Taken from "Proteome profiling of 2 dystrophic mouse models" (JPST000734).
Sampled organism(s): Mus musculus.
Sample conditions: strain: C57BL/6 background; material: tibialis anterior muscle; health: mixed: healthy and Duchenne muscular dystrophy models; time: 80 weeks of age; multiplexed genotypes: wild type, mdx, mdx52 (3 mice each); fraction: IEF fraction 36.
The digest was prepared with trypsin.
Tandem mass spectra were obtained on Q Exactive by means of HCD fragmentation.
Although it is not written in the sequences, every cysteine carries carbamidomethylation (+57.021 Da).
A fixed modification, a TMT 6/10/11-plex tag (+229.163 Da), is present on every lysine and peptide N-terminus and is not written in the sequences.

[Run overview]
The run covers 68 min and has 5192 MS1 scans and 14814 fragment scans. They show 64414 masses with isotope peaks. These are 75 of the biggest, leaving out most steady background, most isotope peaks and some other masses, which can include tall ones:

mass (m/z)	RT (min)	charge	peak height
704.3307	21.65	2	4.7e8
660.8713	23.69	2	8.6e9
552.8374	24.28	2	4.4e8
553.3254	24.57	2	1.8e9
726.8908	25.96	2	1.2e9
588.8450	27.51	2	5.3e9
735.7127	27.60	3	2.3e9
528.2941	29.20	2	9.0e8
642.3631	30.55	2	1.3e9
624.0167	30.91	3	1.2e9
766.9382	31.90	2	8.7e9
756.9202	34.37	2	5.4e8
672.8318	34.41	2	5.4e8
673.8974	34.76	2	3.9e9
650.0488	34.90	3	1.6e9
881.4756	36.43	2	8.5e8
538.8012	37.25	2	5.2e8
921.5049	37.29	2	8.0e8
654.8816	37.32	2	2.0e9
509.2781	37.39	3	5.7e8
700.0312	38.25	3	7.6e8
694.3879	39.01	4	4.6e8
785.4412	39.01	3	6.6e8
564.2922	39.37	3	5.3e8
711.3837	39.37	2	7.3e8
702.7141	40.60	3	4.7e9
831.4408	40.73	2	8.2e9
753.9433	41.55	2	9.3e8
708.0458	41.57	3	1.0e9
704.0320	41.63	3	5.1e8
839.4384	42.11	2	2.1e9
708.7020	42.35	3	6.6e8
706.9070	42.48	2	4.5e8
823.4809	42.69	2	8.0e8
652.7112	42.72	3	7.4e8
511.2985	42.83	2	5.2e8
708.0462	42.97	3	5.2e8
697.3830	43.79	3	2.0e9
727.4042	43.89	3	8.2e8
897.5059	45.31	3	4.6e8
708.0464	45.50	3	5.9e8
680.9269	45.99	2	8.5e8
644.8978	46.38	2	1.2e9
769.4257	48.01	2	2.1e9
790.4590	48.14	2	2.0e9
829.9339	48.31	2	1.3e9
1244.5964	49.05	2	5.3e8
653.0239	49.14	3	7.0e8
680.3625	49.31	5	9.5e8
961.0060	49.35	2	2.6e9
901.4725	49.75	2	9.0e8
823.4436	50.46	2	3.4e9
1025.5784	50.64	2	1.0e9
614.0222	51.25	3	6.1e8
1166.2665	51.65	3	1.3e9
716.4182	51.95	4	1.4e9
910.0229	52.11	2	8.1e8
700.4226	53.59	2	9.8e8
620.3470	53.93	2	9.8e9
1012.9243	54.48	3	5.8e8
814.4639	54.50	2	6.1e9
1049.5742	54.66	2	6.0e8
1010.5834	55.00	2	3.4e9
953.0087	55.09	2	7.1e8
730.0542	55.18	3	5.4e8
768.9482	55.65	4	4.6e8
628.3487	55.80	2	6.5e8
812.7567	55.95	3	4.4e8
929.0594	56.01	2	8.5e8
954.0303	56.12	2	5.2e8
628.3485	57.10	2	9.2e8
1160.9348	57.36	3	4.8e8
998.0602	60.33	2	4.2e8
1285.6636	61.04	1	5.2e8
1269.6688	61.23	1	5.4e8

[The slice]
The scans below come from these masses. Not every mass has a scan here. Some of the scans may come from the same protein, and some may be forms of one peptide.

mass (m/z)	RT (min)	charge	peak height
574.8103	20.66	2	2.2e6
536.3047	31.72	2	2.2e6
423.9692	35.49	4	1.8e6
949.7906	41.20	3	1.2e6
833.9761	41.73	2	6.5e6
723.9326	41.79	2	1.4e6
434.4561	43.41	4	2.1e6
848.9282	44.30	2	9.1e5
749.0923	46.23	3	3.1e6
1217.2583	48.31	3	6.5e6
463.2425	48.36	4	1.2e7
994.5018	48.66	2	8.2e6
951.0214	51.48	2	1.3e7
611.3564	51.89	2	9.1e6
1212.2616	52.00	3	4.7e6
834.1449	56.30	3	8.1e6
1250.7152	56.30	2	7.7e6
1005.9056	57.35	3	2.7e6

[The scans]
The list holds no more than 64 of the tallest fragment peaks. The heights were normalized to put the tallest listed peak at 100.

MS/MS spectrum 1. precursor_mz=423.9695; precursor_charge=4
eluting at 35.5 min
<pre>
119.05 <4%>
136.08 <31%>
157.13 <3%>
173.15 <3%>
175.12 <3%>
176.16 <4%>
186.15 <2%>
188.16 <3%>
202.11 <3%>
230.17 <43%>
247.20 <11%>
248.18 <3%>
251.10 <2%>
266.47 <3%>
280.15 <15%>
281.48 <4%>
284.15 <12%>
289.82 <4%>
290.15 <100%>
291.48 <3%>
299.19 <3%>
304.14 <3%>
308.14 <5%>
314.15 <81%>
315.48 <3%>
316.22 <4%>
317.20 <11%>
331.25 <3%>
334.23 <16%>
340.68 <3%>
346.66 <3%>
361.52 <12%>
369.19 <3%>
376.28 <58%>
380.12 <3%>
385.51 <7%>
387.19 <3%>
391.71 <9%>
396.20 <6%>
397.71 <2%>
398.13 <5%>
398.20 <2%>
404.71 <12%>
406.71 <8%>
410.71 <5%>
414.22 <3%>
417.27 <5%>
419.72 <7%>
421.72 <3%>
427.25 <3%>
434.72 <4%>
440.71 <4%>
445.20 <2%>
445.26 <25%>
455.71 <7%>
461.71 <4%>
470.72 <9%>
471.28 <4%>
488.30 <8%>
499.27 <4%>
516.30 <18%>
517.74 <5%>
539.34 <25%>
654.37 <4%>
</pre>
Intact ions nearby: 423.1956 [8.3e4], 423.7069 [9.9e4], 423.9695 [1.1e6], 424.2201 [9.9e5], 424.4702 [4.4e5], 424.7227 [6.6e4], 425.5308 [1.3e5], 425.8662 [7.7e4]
Best candidate: SQAIASDVDYK + a calcium ion in place of two protons (+37.947 Da) (site open) (fairly high)
From: Nebulin (Neb, A0A571BF58)
Peak labels: 136.08 is Y immonium, 230.17 is tag ion, 317.20 is b1, 376.28 is y1, 417.27 is a2, 427.25 is b2-H2O, 445.20 is y5-NH3++, 445.26 is b2, 488.30 is a3, 499.27 is b3-NH3, 516.30 is b3, 539.34 is y2, 654.37 is y3

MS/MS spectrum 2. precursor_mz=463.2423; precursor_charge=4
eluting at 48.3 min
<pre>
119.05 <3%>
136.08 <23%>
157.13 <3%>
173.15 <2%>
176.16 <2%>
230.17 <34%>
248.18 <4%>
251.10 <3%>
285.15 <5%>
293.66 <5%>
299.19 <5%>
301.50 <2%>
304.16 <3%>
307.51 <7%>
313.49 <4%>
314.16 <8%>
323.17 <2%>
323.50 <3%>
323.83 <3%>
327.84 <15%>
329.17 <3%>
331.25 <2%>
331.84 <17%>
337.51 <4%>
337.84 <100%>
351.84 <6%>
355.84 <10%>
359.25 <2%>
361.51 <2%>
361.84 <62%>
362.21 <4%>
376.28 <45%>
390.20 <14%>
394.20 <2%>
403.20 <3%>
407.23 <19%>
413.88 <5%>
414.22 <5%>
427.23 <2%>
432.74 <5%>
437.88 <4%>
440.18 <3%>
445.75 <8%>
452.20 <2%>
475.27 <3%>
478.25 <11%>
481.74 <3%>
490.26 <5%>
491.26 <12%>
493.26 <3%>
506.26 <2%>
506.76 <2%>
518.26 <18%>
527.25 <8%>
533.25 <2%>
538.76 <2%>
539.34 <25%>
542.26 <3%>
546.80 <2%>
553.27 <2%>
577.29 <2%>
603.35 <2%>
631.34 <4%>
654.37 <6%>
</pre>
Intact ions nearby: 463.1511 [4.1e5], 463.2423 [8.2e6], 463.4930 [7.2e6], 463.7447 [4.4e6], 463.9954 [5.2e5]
Best candidate: CQILVSDIDYK plus a calcium ion in place of two protons (+37.947 Da), site not determined (fairly high)
From: Nebulin (Neb, A0A571BF58)
Peak labels: 136.08 is Y immonium, 230.17 is tag ion, 359.25 is y1-NH3, 362.21 is a1, 376.28 is y1, 390.20 is b1, 452.20 is y5-NH3++, 490.26 is a2, 518.26 is b2, 539.34 is y2, 603.35 is a3, 631.34 is b3, 654.37 is y3

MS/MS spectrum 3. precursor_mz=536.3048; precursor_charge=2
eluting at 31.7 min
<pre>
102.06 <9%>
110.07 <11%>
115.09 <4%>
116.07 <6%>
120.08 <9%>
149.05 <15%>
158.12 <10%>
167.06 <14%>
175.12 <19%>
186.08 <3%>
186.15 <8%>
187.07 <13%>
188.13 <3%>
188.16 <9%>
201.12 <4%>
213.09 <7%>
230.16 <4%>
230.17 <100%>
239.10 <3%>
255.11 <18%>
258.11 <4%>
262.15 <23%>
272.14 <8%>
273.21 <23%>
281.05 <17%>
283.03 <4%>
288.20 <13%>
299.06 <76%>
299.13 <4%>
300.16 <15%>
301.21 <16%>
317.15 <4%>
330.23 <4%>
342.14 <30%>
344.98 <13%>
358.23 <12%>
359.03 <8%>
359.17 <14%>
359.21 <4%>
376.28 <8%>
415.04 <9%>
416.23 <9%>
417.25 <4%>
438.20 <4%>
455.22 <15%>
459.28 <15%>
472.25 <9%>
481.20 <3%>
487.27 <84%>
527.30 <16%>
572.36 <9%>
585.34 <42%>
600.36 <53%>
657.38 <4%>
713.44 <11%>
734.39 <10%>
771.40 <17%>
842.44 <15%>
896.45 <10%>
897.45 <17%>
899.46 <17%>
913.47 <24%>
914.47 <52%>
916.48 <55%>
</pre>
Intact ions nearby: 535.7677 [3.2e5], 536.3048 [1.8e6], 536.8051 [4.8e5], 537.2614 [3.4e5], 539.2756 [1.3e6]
Best candidate: AGEILSD(-18.01)R (fairly high)
From: Nebulin (Neb, A0A571BF58)
Peak labels: 102.06 is E immonium, 175.12 is y1, 230.17 is tag ion, 255.11 is y2-NH3, 272.14 is y2, 273.21 is a1, 300.16 is int(GEI), 301.21 is b1, 330.23 is a2, 342.14 is y3-NH3, 358.23 is b2, 359.17 is y3, 455.22 is y4-NH3, 459.28 is a3, 472.25 is y4, 487.27 is b3, 527.30 is prec-H2O++, 572.36 is a4, 585.34 is y5, 600.36 is b4, 713.44 is b5, 771.40 is y7

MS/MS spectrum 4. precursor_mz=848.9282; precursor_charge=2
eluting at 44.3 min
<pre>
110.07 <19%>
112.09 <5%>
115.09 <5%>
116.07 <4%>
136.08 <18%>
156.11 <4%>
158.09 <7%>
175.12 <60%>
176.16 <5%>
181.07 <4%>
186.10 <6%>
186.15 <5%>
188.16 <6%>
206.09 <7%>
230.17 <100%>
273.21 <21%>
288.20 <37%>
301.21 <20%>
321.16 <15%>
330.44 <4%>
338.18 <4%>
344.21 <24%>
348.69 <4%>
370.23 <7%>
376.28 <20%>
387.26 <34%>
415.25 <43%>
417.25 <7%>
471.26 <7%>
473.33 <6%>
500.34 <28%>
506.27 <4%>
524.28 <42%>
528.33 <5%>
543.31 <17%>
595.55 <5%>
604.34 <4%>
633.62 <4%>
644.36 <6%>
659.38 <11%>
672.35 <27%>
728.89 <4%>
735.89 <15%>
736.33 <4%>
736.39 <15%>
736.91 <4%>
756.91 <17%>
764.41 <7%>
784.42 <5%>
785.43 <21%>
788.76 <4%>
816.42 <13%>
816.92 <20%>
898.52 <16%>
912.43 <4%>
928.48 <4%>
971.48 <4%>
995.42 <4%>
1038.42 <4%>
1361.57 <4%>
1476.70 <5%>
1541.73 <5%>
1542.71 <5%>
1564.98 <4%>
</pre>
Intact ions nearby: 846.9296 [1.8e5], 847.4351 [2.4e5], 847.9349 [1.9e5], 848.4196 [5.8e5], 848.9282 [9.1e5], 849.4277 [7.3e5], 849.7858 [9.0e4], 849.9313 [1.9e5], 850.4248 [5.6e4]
Best candidate: NAQEILCDSVYR (high)
From: Nebulin (Neb, A0A571BF58)
Peak labels: 112.09 is R-NH3 immonium, 136.08 is Y immonium, 158.09 is y1-NH3, 175.12 is y1, 230.17 is tag ion, 321.16 is y2-NH3, 338.18 is y2, 344.21 is b1, 387.26 is a2, 415.25 is b2, 506.27 is y4-H2O, 524.28 is y4, 543.31 is b3, 644.36 is a4, 672.35 is b4, 785.43 is b5, 898.52 is b6, 912.43 is y7

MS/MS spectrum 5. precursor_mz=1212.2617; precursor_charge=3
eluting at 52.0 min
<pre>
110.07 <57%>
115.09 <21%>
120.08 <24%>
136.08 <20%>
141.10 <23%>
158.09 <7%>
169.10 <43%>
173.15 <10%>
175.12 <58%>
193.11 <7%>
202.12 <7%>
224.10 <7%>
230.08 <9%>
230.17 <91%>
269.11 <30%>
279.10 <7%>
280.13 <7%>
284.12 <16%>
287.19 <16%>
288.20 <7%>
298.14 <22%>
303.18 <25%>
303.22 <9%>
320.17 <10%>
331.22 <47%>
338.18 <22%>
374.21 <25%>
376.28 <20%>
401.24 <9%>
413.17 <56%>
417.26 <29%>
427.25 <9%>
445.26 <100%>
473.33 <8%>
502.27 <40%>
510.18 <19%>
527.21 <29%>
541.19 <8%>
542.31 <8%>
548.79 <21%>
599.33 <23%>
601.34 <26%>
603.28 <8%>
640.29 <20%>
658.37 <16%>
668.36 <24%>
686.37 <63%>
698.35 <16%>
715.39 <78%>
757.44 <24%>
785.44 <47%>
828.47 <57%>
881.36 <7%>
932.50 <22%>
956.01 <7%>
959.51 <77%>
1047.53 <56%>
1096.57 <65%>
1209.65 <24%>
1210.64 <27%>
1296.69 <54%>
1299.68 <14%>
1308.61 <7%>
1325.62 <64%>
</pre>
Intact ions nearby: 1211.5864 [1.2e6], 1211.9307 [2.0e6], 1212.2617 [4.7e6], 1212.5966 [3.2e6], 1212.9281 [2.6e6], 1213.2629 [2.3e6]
Best candidate: TNPGSVFDYDPAEDN(+0.98)IQSRSLHMINVQAQR picked at isotope +2 (low) / TNPGSVFDYDPAEDNIQ(+0.98)SRSLHMINVQAQR picked at isotope +2 (very low) / TNPGSVFDYDPAEDNIQSRSLHMINVQAQR picked at isotope +3 (very low)
From: Nebulin (Neb, A0A571BF58)
Peak labels (best match): 110.07 is H immonium, 120.08 is F immonium, 136.08 is Y immonium, 141.10 is int(PA-CO), 158.09 is y1-NH3, 169.10 is int(PA), 175.12 is y1, 230.17 is tag ion, 269.11 is int(HM), 279.10 is int(DY), 280.13 is int(PAE-H2O), 284.12 is int(DPA), 298.14 is int(PAE), 303.18 is y2, 303.22 is a1, 320.17 is int(SLH-H2O), 331.22 is b1, 338.18 is int(SLH), 374.21 is y3, 413.17 is int(DPAE), 417.26 is a2, 427.25 is b2-H2O, 445.26 is b2, 502.27 is y4, 541.19 is int(FDYD), 542.31 is b3, 548.79 is y9++, 599.33 is b4, 601.34 is y5, 603.28 is int(PGSVFD), 658.37 is a5, 668.36 is b5-H2O, 686.37 is b5, 698.35 is y6-NH3, 715.39 is y6, 757.44 is a6, 785.44 is b6, 828.47 is y7, 932.50 is b7, 959.51 is y8, 1047.53 is b8, 1096.57 is y9, 1209.65 is y10, 1210.64 is y10 iso1, 1296.69 is y11, 1308.61 is b10-NH3, 1325.62 is b10

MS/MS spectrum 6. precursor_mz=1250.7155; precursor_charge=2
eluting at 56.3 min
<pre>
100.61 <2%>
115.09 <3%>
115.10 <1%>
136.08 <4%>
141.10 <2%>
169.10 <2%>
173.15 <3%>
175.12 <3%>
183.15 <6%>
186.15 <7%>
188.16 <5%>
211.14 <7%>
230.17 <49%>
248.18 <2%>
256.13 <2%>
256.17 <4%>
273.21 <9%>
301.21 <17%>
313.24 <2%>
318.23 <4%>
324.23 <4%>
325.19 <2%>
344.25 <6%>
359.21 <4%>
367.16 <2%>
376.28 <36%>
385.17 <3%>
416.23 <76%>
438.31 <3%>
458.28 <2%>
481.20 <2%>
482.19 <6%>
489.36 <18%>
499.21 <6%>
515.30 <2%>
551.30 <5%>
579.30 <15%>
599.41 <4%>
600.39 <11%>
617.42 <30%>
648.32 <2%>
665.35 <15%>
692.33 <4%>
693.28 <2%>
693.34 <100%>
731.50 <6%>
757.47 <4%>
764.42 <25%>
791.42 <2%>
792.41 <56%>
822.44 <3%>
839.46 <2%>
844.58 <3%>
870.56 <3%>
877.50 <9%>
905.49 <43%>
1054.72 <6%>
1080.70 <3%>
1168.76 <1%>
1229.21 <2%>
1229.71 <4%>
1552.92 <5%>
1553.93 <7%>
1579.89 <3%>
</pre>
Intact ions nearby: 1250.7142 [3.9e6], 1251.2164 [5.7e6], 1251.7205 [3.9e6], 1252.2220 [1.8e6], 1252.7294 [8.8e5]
Best candidate: ADYNVLPASENPLLRQ(+0.98)LK (fairly high)
From: Nebulin (Neb, A0A571BF58)
Peak labels: 136.08 is Y immonium, 141.10 is int(PA-CO), 169.10 is int(PA), 183.15 is int(LP-CO), 211.14 is int(LP), 230.17 is tag ion, 256.13 is int(PAS), 273.21 is a1, 301.21 is b1, 324.23 is int(PLL), 325.19 is int(NPL), 376.28 is y1, 385.17 is int(PASE), 416.23 is b2, 489.36 is y2, 499.21 is int(PASEN), 551.30 is a3, 579.30 is b3, 600.39 is y3-H2O, 665.35 is a4, 693.34 is b4, 757.47 is y4-NH3, 764.42 is a5, 792.41 is b5, 870.56 is y5-NH3, 877.50 is a6, 905.49 is b6, 1080.70 is y7-NH3

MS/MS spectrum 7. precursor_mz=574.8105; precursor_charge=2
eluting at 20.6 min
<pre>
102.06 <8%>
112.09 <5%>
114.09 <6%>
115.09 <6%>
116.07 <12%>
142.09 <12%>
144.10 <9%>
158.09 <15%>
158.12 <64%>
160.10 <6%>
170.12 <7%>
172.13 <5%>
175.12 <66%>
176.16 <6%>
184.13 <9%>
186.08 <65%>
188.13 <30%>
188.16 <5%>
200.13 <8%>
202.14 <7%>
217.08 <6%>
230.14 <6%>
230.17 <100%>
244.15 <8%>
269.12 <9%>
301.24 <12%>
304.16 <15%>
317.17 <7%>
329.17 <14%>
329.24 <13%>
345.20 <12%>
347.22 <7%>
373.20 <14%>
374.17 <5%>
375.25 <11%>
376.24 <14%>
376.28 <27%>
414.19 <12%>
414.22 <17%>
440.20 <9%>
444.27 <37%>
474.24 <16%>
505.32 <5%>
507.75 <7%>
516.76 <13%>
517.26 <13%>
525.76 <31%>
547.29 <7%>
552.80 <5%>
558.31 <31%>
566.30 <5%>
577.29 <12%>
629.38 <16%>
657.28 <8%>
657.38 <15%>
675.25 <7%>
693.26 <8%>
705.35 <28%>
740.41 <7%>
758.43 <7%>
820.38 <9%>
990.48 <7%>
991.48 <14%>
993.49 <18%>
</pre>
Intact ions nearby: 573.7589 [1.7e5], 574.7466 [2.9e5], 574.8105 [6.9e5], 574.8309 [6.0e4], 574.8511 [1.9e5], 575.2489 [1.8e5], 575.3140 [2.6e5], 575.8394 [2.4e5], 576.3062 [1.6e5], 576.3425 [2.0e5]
Best candidate: VN(+0.98)NVTSER (high)
From: Nebulin (Neb, A0A571BF58)
Peak labels: 102.06 is E immonium, 112.09 is R-NH3 immonium, 158.09 is y1-NH3, 175.12 is y1, 230.17 is tag ion, 301.24 is a1, 304.16 is y2, 329.24 is b1, 374.17 is y3-NH3, 444.27 is b2, 558.31 is b3, 629.38 is a4, 657.38 is b4, 705.35 is y6, 740.41 is b5-H2O, 758.43 is b5, 820.38 is y7

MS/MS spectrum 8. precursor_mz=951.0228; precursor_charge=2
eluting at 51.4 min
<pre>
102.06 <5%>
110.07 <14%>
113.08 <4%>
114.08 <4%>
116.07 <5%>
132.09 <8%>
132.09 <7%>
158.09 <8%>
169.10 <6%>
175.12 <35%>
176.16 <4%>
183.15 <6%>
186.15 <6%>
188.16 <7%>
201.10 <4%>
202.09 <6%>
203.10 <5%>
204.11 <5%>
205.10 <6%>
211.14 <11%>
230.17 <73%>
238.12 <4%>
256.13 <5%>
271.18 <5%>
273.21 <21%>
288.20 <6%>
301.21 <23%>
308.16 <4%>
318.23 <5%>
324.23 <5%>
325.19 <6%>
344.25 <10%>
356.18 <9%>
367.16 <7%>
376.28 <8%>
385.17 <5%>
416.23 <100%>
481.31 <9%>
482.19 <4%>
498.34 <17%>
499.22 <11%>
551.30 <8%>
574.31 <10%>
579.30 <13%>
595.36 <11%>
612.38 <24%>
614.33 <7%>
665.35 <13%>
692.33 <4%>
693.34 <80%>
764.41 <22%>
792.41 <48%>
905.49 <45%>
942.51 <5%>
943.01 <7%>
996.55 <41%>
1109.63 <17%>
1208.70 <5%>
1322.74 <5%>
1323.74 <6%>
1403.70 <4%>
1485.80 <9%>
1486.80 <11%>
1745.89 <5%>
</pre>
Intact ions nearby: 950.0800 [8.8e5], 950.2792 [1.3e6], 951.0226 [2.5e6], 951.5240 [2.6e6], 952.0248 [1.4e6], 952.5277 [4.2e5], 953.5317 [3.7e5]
Against scan 6, the neutral mass is about 599.39 Da lighter. Recurring here: that scan's b1, b2, b3, b4, b5 and b6.
Best candidate: ADYNVLPASENPLLR (high)
From: Nebulin (Neb, A0A571BF58)
Peak labels: 158.09 is y1-NH3, 169.10 is int(PA), 175.12 is y1, 183.15 is int(LP-CO), 211.14 is int(LP), 230.17 is tag ion, 238.12 is int(PAS-H2O), 256.13 is int(PAS), 271.18 is y2-NH3, 273.21 is a1, 288.20 is y2, 301.21 is b1, 324.23 is int(PLL), 325.19 is int(NPL), 385.17 is int(PASE), 416.23 is b2, 481.31 is y4-NH3, 498.34 is y4, 499.22 is int(PASEN), 551.30 is a3, 579.30 is b3, 595.36 is y5-NH3, 612.38 is y5, 665.35 is a4, 693.34 is b4, 764.41 is a5, 792.41 is b5, 905.49 is b6, 942.51 is prec-NH3++, 943.01 is prec-NH3++ iso1, 996.55 is y9, 1109.63 is y10, 1208.70 is y11, 1322.74 is y12, 1323.74 is y12 iso1, 1403.70 is b11, 1485.80 is y13, 1486.80 is y13 iso1

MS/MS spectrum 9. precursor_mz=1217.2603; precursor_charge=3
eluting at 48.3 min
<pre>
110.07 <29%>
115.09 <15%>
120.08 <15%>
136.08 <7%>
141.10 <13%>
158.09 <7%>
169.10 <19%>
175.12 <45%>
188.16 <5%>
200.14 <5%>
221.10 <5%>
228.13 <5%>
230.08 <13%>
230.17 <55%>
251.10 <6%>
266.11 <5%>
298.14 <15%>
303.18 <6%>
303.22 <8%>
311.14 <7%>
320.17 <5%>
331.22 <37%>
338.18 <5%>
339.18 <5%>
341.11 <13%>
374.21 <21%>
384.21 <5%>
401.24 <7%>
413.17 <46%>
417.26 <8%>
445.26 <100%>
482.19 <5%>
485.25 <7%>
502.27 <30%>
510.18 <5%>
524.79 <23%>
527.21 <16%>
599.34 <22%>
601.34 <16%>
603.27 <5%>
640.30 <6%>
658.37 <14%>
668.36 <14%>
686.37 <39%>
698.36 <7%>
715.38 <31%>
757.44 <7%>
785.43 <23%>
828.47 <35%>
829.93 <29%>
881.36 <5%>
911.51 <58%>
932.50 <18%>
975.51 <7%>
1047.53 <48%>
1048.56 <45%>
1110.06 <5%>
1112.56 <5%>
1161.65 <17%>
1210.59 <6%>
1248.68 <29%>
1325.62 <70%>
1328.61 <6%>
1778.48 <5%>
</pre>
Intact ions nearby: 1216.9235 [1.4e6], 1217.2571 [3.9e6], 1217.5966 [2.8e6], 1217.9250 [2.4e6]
Best candidate: TNPGSVFDYDPAEDN(+0.98)IQSRSLHM(+15.99)INVQAQR picked at isotope +1 (low) / TNPGSVFDYDPAEDNIQ(+0.98)SRSLHM(+15.99)INVQAQR picked at isotope +1 (very low) / TNPGSVFDYDPAEDNIQSRSLHM(+15.99)INVQAQR picked at isotope +2 (very low)
From: Nebulin (Neb, A0A571BF58)
Peak labels (best match): 110.07 is H immonium, 120.08 is F immonium, 136.08 is Y immonium, 141.10 is int(PA-CO), 158.09 is y1-NH3, 169.10 is int(PA), 175.12 is y1, 200.14 is int(IN-CO), 228.13 is int(IN), 230.17 is tag ion, 298.14 is int(PAE), 303.18 is y2, 303.22 is a1, 320.17 is int(SLH-H2O), 331.22 is b1, 338.18 is int(SLH), 374.21 is y3, 413.17 is int(DPAE), 417.26 is a2, 445.26 is b2, 485.25 is y4-NH3, 502.27 is y4, 599.34 is b4, 601.34 is y5, 603.27 is int(PGSVFD), 658.37 is a5, 668.36 is b5-H2O, 686.37 is b5, 698.36 is y6-NH3, 715.38 is y6, 757.44 is a6, 785.43 is b6, 828.47 is y7, 911.51 is y8-CH4SO, 932.50 is b7, 975.51 is y8, 1047.53 is b8, 1048.56 is y9-CH4SO, 1112.56 is y9, 1161.65 is y10-CH4SO, 1210.59 is b9, 1248.68 is y11-CH4SO, 1325.62 is b10

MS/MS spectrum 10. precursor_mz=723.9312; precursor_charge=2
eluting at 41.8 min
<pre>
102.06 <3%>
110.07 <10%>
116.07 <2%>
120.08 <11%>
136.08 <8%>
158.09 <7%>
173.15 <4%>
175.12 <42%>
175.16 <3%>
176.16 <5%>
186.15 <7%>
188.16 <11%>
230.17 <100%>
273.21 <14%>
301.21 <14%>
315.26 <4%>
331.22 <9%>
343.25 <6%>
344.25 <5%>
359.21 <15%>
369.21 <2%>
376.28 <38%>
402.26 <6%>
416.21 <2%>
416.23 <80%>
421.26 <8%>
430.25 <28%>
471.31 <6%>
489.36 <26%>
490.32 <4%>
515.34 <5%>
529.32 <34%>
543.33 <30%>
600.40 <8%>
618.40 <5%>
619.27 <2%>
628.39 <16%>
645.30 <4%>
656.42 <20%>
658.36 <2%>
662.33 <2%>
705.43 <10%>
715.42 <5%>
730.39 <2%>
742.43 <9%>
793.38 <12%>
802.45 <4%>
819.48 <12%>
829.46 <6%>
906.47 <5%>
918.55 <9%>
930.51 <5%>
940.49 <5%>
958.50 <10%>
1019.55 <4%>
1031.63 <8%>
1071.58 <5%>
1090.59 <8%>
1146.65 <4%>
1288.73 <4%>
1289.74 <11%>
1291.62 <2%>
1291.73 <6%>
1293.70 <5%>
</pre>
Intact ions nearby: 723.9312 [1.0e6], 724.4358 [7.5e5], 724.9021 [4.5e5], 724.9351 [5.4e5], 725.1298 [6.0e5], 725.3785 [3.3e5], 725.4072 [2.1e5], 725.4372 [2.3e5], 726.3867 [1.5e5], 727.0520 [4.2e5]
Best candidate: ADLVNSELK (high)
From: Nebulin (Neb, A0A571BF58)
Peak labels: 102.06 is E immonium, 230.17 is tag ion, 273.21 is a1, 301.21 is b1, 376.28 is y1, 416.23 is b2, 489.36 is y2, 529.32 is b3, 600.40 is y3-H2O, 618.40 is y3, 628.39 is b4, 705.43 is y4, 715.42 is prec-NH3++, 742.43 is b5, 802.45 is y5-NH3, 819.48 is y5, 829.46 is b6, 918.55 is y6, 930.51 is a7, 940.49 is b7-H2O, 958.50 is b7, 1031.63 is y7, 1071.58 is b8, 1146.65 is y8

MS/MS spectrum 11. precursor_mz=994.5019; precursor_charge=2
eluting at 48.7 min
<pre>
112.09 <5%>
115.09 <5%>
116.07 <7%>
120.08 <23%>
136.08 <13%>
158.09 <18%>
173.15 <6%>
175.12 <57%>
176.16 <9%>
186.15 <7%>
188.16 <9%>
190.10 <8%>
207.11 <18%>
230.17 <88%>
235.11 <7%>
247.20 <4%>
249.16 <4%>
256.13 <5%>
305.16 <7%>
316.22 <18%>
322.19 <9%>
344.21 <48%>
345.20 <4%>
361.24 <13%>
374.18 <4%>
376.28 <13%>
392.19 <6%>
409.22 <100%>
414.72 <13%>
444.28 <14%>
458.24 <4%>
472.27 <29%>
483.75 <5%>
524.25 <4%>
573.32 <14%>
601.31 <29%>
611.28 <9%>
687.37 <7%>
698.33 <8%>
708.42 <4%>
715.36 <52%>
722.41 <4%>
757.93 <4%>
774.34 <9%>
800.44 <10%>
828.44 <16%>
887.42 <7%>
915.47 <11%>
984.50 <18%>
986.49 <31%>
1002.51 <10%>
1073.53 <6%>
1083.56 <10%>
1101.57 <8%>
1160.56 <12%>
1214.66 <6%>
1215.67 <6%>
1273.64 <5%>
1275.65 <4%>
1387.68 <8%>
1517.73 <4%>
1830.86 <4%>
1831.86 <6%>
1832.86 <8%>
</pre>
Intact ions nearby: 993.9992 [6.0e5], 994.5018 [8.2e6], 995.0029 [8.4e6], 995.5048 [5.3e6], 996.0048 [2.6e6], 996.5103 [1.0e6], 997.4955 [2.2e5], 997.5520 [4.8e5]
Best candidate: NQENISSVLYSDSFR (high)
From: Nebulin (Neb, A0A571BF58)
Peak labels: 112.09 is R-NH3 immonium, 120.08 is F immonium, 136.08 is Y immonium, 158.09 is y1-NH3, 175.12 is y1, 207.11 is int(SF-CO), 230.17 is tag ion, 235.11 is int(SF), 305.16 is y2-NH3, 316.22 is a1, 322.19 is y2, 344.21 is b1, 392.19 is y3-NH3, 409.22 is y3, 444.28 is a2, 472.27 is b2, 524.25 is y4, 573.32 is a3, 601.31 is b3, 611.28 is y5, 687.37 is a4, 698.33 is b4-NH3, 715.36 is b4, 774.34 is y6, 800.44 is a5, 828.44 is b5, 887.42 is y7, 915.47 is b6, 984.50 is b7-H2O, 986.49 is y8, 1002.51 is b7, 1073.53 is y9, 1083.56 is b8-H2O, 1101.57 is b8, 1160.56 is y10, 1214.66 is b9, 1215.67 is b9 iso1, 1273.64 is y11, 1387.68 is y12

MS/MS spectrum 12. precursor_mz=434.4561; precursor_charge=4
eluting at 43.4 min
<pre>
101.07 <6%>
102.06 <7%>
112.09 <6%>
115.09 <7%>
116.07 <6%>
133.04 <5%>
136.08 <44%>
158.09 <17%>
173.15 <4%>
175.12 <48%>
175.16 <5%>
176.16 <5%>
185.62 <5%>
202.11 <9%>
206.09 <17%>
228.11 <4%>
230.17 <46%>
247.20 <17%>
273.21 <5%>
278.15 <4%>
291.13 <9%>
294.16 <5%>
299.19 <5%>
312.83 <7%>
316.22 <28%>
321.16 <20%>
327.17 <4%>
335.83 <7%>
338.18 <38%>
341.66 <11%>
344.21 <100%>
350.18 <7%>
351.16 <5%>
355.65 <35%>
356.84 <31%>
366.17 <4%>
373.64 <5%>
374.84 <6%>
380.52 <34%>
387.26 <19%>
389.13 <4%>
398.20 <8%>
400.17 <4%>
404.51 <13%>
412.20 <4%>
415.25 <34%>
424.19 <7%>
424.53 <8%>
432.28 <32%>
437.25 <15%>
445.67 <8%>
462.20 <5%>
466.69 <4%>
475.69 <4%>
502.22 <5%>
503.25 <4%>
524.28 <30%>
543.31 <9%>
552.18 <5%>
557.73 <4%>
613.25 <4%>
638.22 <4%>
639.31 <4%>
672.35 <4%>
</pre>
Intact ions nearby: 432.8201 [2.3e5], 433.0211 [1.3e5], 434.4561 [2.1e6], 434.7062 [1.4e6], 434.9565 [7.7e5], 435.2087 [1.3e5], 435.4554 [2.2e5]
Best candidate: no peptide assigned

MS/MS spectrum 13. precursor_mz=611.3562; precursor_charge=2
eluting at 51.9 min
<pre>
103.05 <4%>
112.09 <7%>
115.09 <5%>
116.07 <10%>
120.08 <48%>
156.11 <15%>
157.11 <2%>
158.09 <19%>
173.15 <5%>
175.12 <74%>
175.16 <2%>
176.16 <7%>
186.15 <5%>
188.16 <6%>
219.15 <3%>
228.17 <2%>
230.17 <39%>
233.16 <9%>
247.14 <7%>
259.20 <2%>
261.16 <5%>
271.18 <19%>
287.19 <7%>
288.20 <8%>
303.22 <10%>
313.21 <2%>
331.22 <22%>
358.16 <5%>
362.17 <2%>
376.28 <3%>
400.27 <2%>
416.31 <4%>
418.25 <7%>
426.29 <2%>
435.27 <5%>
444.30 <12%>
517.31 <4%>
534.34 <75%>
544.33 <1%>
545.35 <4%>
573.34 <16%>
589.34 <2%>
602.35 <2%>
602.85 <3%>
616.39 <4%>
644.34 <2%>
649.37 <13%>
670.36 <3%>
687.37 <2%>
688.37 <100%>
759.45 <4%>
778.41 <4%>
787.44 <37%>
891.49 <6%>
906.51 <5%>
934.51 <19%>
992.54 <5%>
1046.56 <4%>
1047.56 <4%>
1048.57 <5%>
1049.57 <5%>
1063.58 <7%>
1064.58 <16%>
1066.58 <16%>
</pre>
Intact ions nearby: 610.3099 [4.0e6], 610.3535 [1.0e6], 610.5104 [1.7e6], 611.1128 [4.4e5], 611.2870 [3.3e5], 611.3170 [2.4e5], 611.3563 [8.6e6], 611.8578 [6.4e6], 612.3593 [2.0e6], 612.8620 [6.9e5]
Best candidate: TLEDVFLR (high)
From: Small ribosomal subunit protein uS3m (Mrps24, Q9CQV5)
Peak labels: 112.09 is R-NH3 immonium, 120.08 is F immonium, 157.11 is y1-H2O, 158.09 is y1-NH3, 175.12 is y1, 219.15 is int(VF-CO), 230.17 is tag ion, 233.16 is int(FL-CO), 247.14 is int(VF), 261.16 is int(FL), 271.18 is y2-NH3, 288.20 is y2, 303.22 is a1, 331.22 is b1, 358.16 is int(LED), 362.17 is int(DVF), 416.31 is a2, 418.25 is y3-NH3, 426.29 is b2-H2O, 435.27 is y3, 444.30 is b2, 517.31 is y4-NH3, 534.34 is y4, 545.35 is a3, 573.34 is b3, 602.35 is prec-H2O++, 602.85 is prec-H2O++ iso1, 649.37 is y5, 670.36 is b4-H2O, 688.37 is b4, 759.45 is a5, 778.41 is y6, 787.44 is b5, 891.49 is y7, 906.51 is a6, 934.51 is b6

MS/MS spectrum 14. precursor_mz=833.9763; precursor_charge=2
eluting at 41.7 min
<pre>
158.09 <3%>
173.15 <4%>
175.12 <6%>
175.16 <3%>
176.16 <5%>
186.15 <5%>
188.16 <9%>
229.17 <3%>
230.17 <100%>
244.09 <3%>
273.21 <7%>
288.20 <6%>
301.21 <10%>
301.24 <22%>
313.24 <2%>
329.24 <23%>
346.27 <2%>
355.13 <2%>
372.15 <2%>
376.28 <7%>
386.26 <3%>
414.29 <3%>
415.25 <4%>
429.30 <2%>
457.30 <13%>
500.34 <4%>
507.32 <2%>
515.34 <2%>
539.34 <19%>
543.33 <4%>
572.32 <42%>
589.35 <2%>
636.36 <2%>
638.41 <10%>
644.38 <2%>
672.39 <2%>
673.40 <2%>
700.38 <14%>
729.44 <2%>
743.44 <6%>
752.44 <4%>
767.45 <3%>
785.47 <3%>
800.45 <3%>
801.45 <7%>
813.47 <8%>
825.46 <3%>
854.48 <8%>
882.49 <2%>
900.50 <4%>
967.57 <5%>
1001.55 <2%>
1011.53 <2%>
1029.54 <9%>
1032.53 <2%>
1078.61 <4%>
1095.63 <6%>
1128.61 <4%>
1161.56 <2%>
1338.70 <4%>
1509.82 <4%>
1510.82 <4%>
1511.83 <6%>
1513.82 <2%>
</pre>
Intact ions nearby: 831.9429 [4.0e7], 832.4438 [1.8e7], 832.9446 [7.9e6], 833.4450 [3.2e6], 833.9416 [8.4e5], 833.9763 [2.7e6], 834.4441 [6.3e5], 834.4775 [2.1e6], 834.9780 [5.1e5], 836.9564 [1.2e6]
Best candidate: VQDQLSEVKY (high)
From: Nebulin (Neb, A0A571BF58)
Peak labels: 230.17 is tag ion, 244.09 is int(QD), 301.24 is a1, 329.24 is b1, 372.15 is int(QDQ), 429.30 is a2, 457.30 is b2, 539.34 is y2, 572.32 is b3, 638.41 is y3, 672.39 is a4, 673.40 is int(SEVK), 700.38 is b4, 743.44 is b9++, 767.45 is y4, 785.47 is a5, 813.47 is b5, 825.46 is prec-NH3++, 854.48 is y5, 882.49 is b6-H2O, 900.50 is b6, 967.57 is y6, 1001.55 is a7, 1011.53 is b7-H2O, 1029.54 is b7, 1078.61 is y7-NH3, 1095.63 is y7, 1128.61 is b8, 1338.70 is y9

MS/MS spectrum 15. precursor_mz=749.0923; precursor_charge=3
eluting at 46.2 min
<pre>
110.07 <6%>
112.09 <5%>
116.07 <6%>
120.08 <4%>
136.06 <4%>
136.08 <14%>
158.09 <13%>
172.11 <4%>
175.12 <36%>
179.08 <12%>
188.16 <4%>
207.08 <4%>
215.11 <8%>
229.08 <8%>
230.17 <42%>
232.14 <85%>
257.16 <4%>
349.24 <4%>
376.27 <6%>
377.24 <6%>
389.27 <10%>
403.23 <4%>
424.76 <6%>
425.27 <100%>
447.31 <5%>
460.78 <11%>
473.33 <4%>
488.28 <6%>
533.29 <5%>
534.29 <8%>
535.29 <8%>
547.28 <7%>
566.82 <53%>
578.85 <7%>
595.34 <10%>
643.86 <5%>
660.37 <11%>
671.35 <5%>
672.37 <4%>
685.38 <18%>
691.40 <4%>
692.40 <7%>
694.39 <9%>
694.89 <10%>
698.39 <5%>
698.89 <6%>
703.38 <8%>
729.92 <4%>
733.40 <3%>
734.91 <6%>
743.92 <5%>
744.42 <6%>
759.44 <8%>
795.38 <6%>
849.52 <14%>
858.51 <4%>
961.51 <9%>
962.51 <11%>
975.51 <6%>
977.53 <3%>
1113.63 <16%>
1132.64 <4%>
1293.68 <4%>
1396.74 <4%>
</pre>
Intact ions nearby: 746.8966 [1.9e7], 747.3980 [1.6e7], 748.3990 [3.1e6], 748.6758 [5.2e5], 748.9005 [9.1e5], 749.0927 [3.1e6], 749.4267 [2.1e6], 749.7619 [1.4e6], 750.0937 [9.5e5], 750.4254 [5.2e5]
Best candidate: FKDAPDGPTVVLTVDGR (high)
From: Coagulation factor XII (F12, Q80YC5)
Peak labels: 112.09 is R-NH3 immonium, 120.08 is F immonium, 158.09 is y1-NH3, 175.12 is y1, 215.11 is y2-NH3, 230.17 is tag ion, 232.14 is y2, 349.24 is a1, 377.24 is b1, 425.27 is b3++, 460.78 is b4++, 547.28 is y5, 566.82 is b6++, 595.34 is b7++, 643.86 is b8++, 660.37 is y6, 685.38 is b9-H2O++, 694.39 is b9++, 694.89 is b9++ iso1, 734.91 is b10-H2O++, 743.92 is b10++, 744.42 is b10++ iso1, 759.44 is y7, 849.52 is b3, 858.51 is y8, 1113.63 is y11, 1132.64 is b6, 1396.74 is y14

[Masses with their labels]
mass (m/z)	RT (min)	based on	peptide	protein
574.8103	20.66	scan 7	VN(+0.98)NVTSER	Neb
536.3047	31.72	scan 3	AGEILSD(-18.01)R	Neb
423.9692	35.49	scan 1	SQAIASDVDYK plus a calcium ion in place of two protons (+37.947 Da), site not determined	Neb
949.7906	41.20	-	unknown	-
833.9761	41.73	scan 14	VQDQLSEVKY	Neb
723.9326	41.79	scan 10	ADLVNSELK	Neb
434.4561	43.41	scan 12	unknown	-
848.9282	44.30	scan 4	NAQEILCDSVYR	Neb
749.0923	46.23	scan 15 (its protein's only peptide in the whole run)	FKDAPDGPTVVLTVDGR	F12 (rests on one peptide)
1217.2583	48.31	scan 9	TNPGSVFDYDPAEDN(+0.98)IQSRSLHM(+15.99)INVQAQR picked at isotope +1 (uncertain)	Neb
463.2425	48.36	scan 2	CQILVSDIDYK with a calcium ion in place of two protons (+37.947 Da) (unlocalised)	Neb
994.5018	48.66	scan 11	NQENISSVLYSDSFR	Neb
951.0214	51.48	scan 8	ADYNVLPASENPLLR	Neb
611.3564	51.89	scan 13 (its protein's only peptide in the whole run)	TLEDVFLR	Mrps24 (rests on one peptide)
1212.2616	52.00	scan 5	TNPGSVFDYDPAEDN(+0.98)IQSRSLHMINVQAQR picked at isotope +2 (uncertain)	Neb
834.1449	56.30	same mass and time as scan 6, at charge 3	ADYNVLPASENPLLRQ(+0.98)LK	Neb
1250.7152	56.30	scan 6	ADYNVLPASENPLLRQ(+0.98)LK	Neb
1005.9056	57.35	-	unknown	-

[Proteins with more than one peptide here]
- Scans 1, 2, 3, 4, 5, 6, 7, 8, 9, 10, 11 and 14: 11 peptides of Nebulin (Neb, A0A571BF58). These scans cover residues 123-132, 354-371, 903-913, 3096-3106, 3891-3898, 4619-4630, 5210-5218, 5736-5743, 7245-7259 and 7355-7384 of its 7523 residues.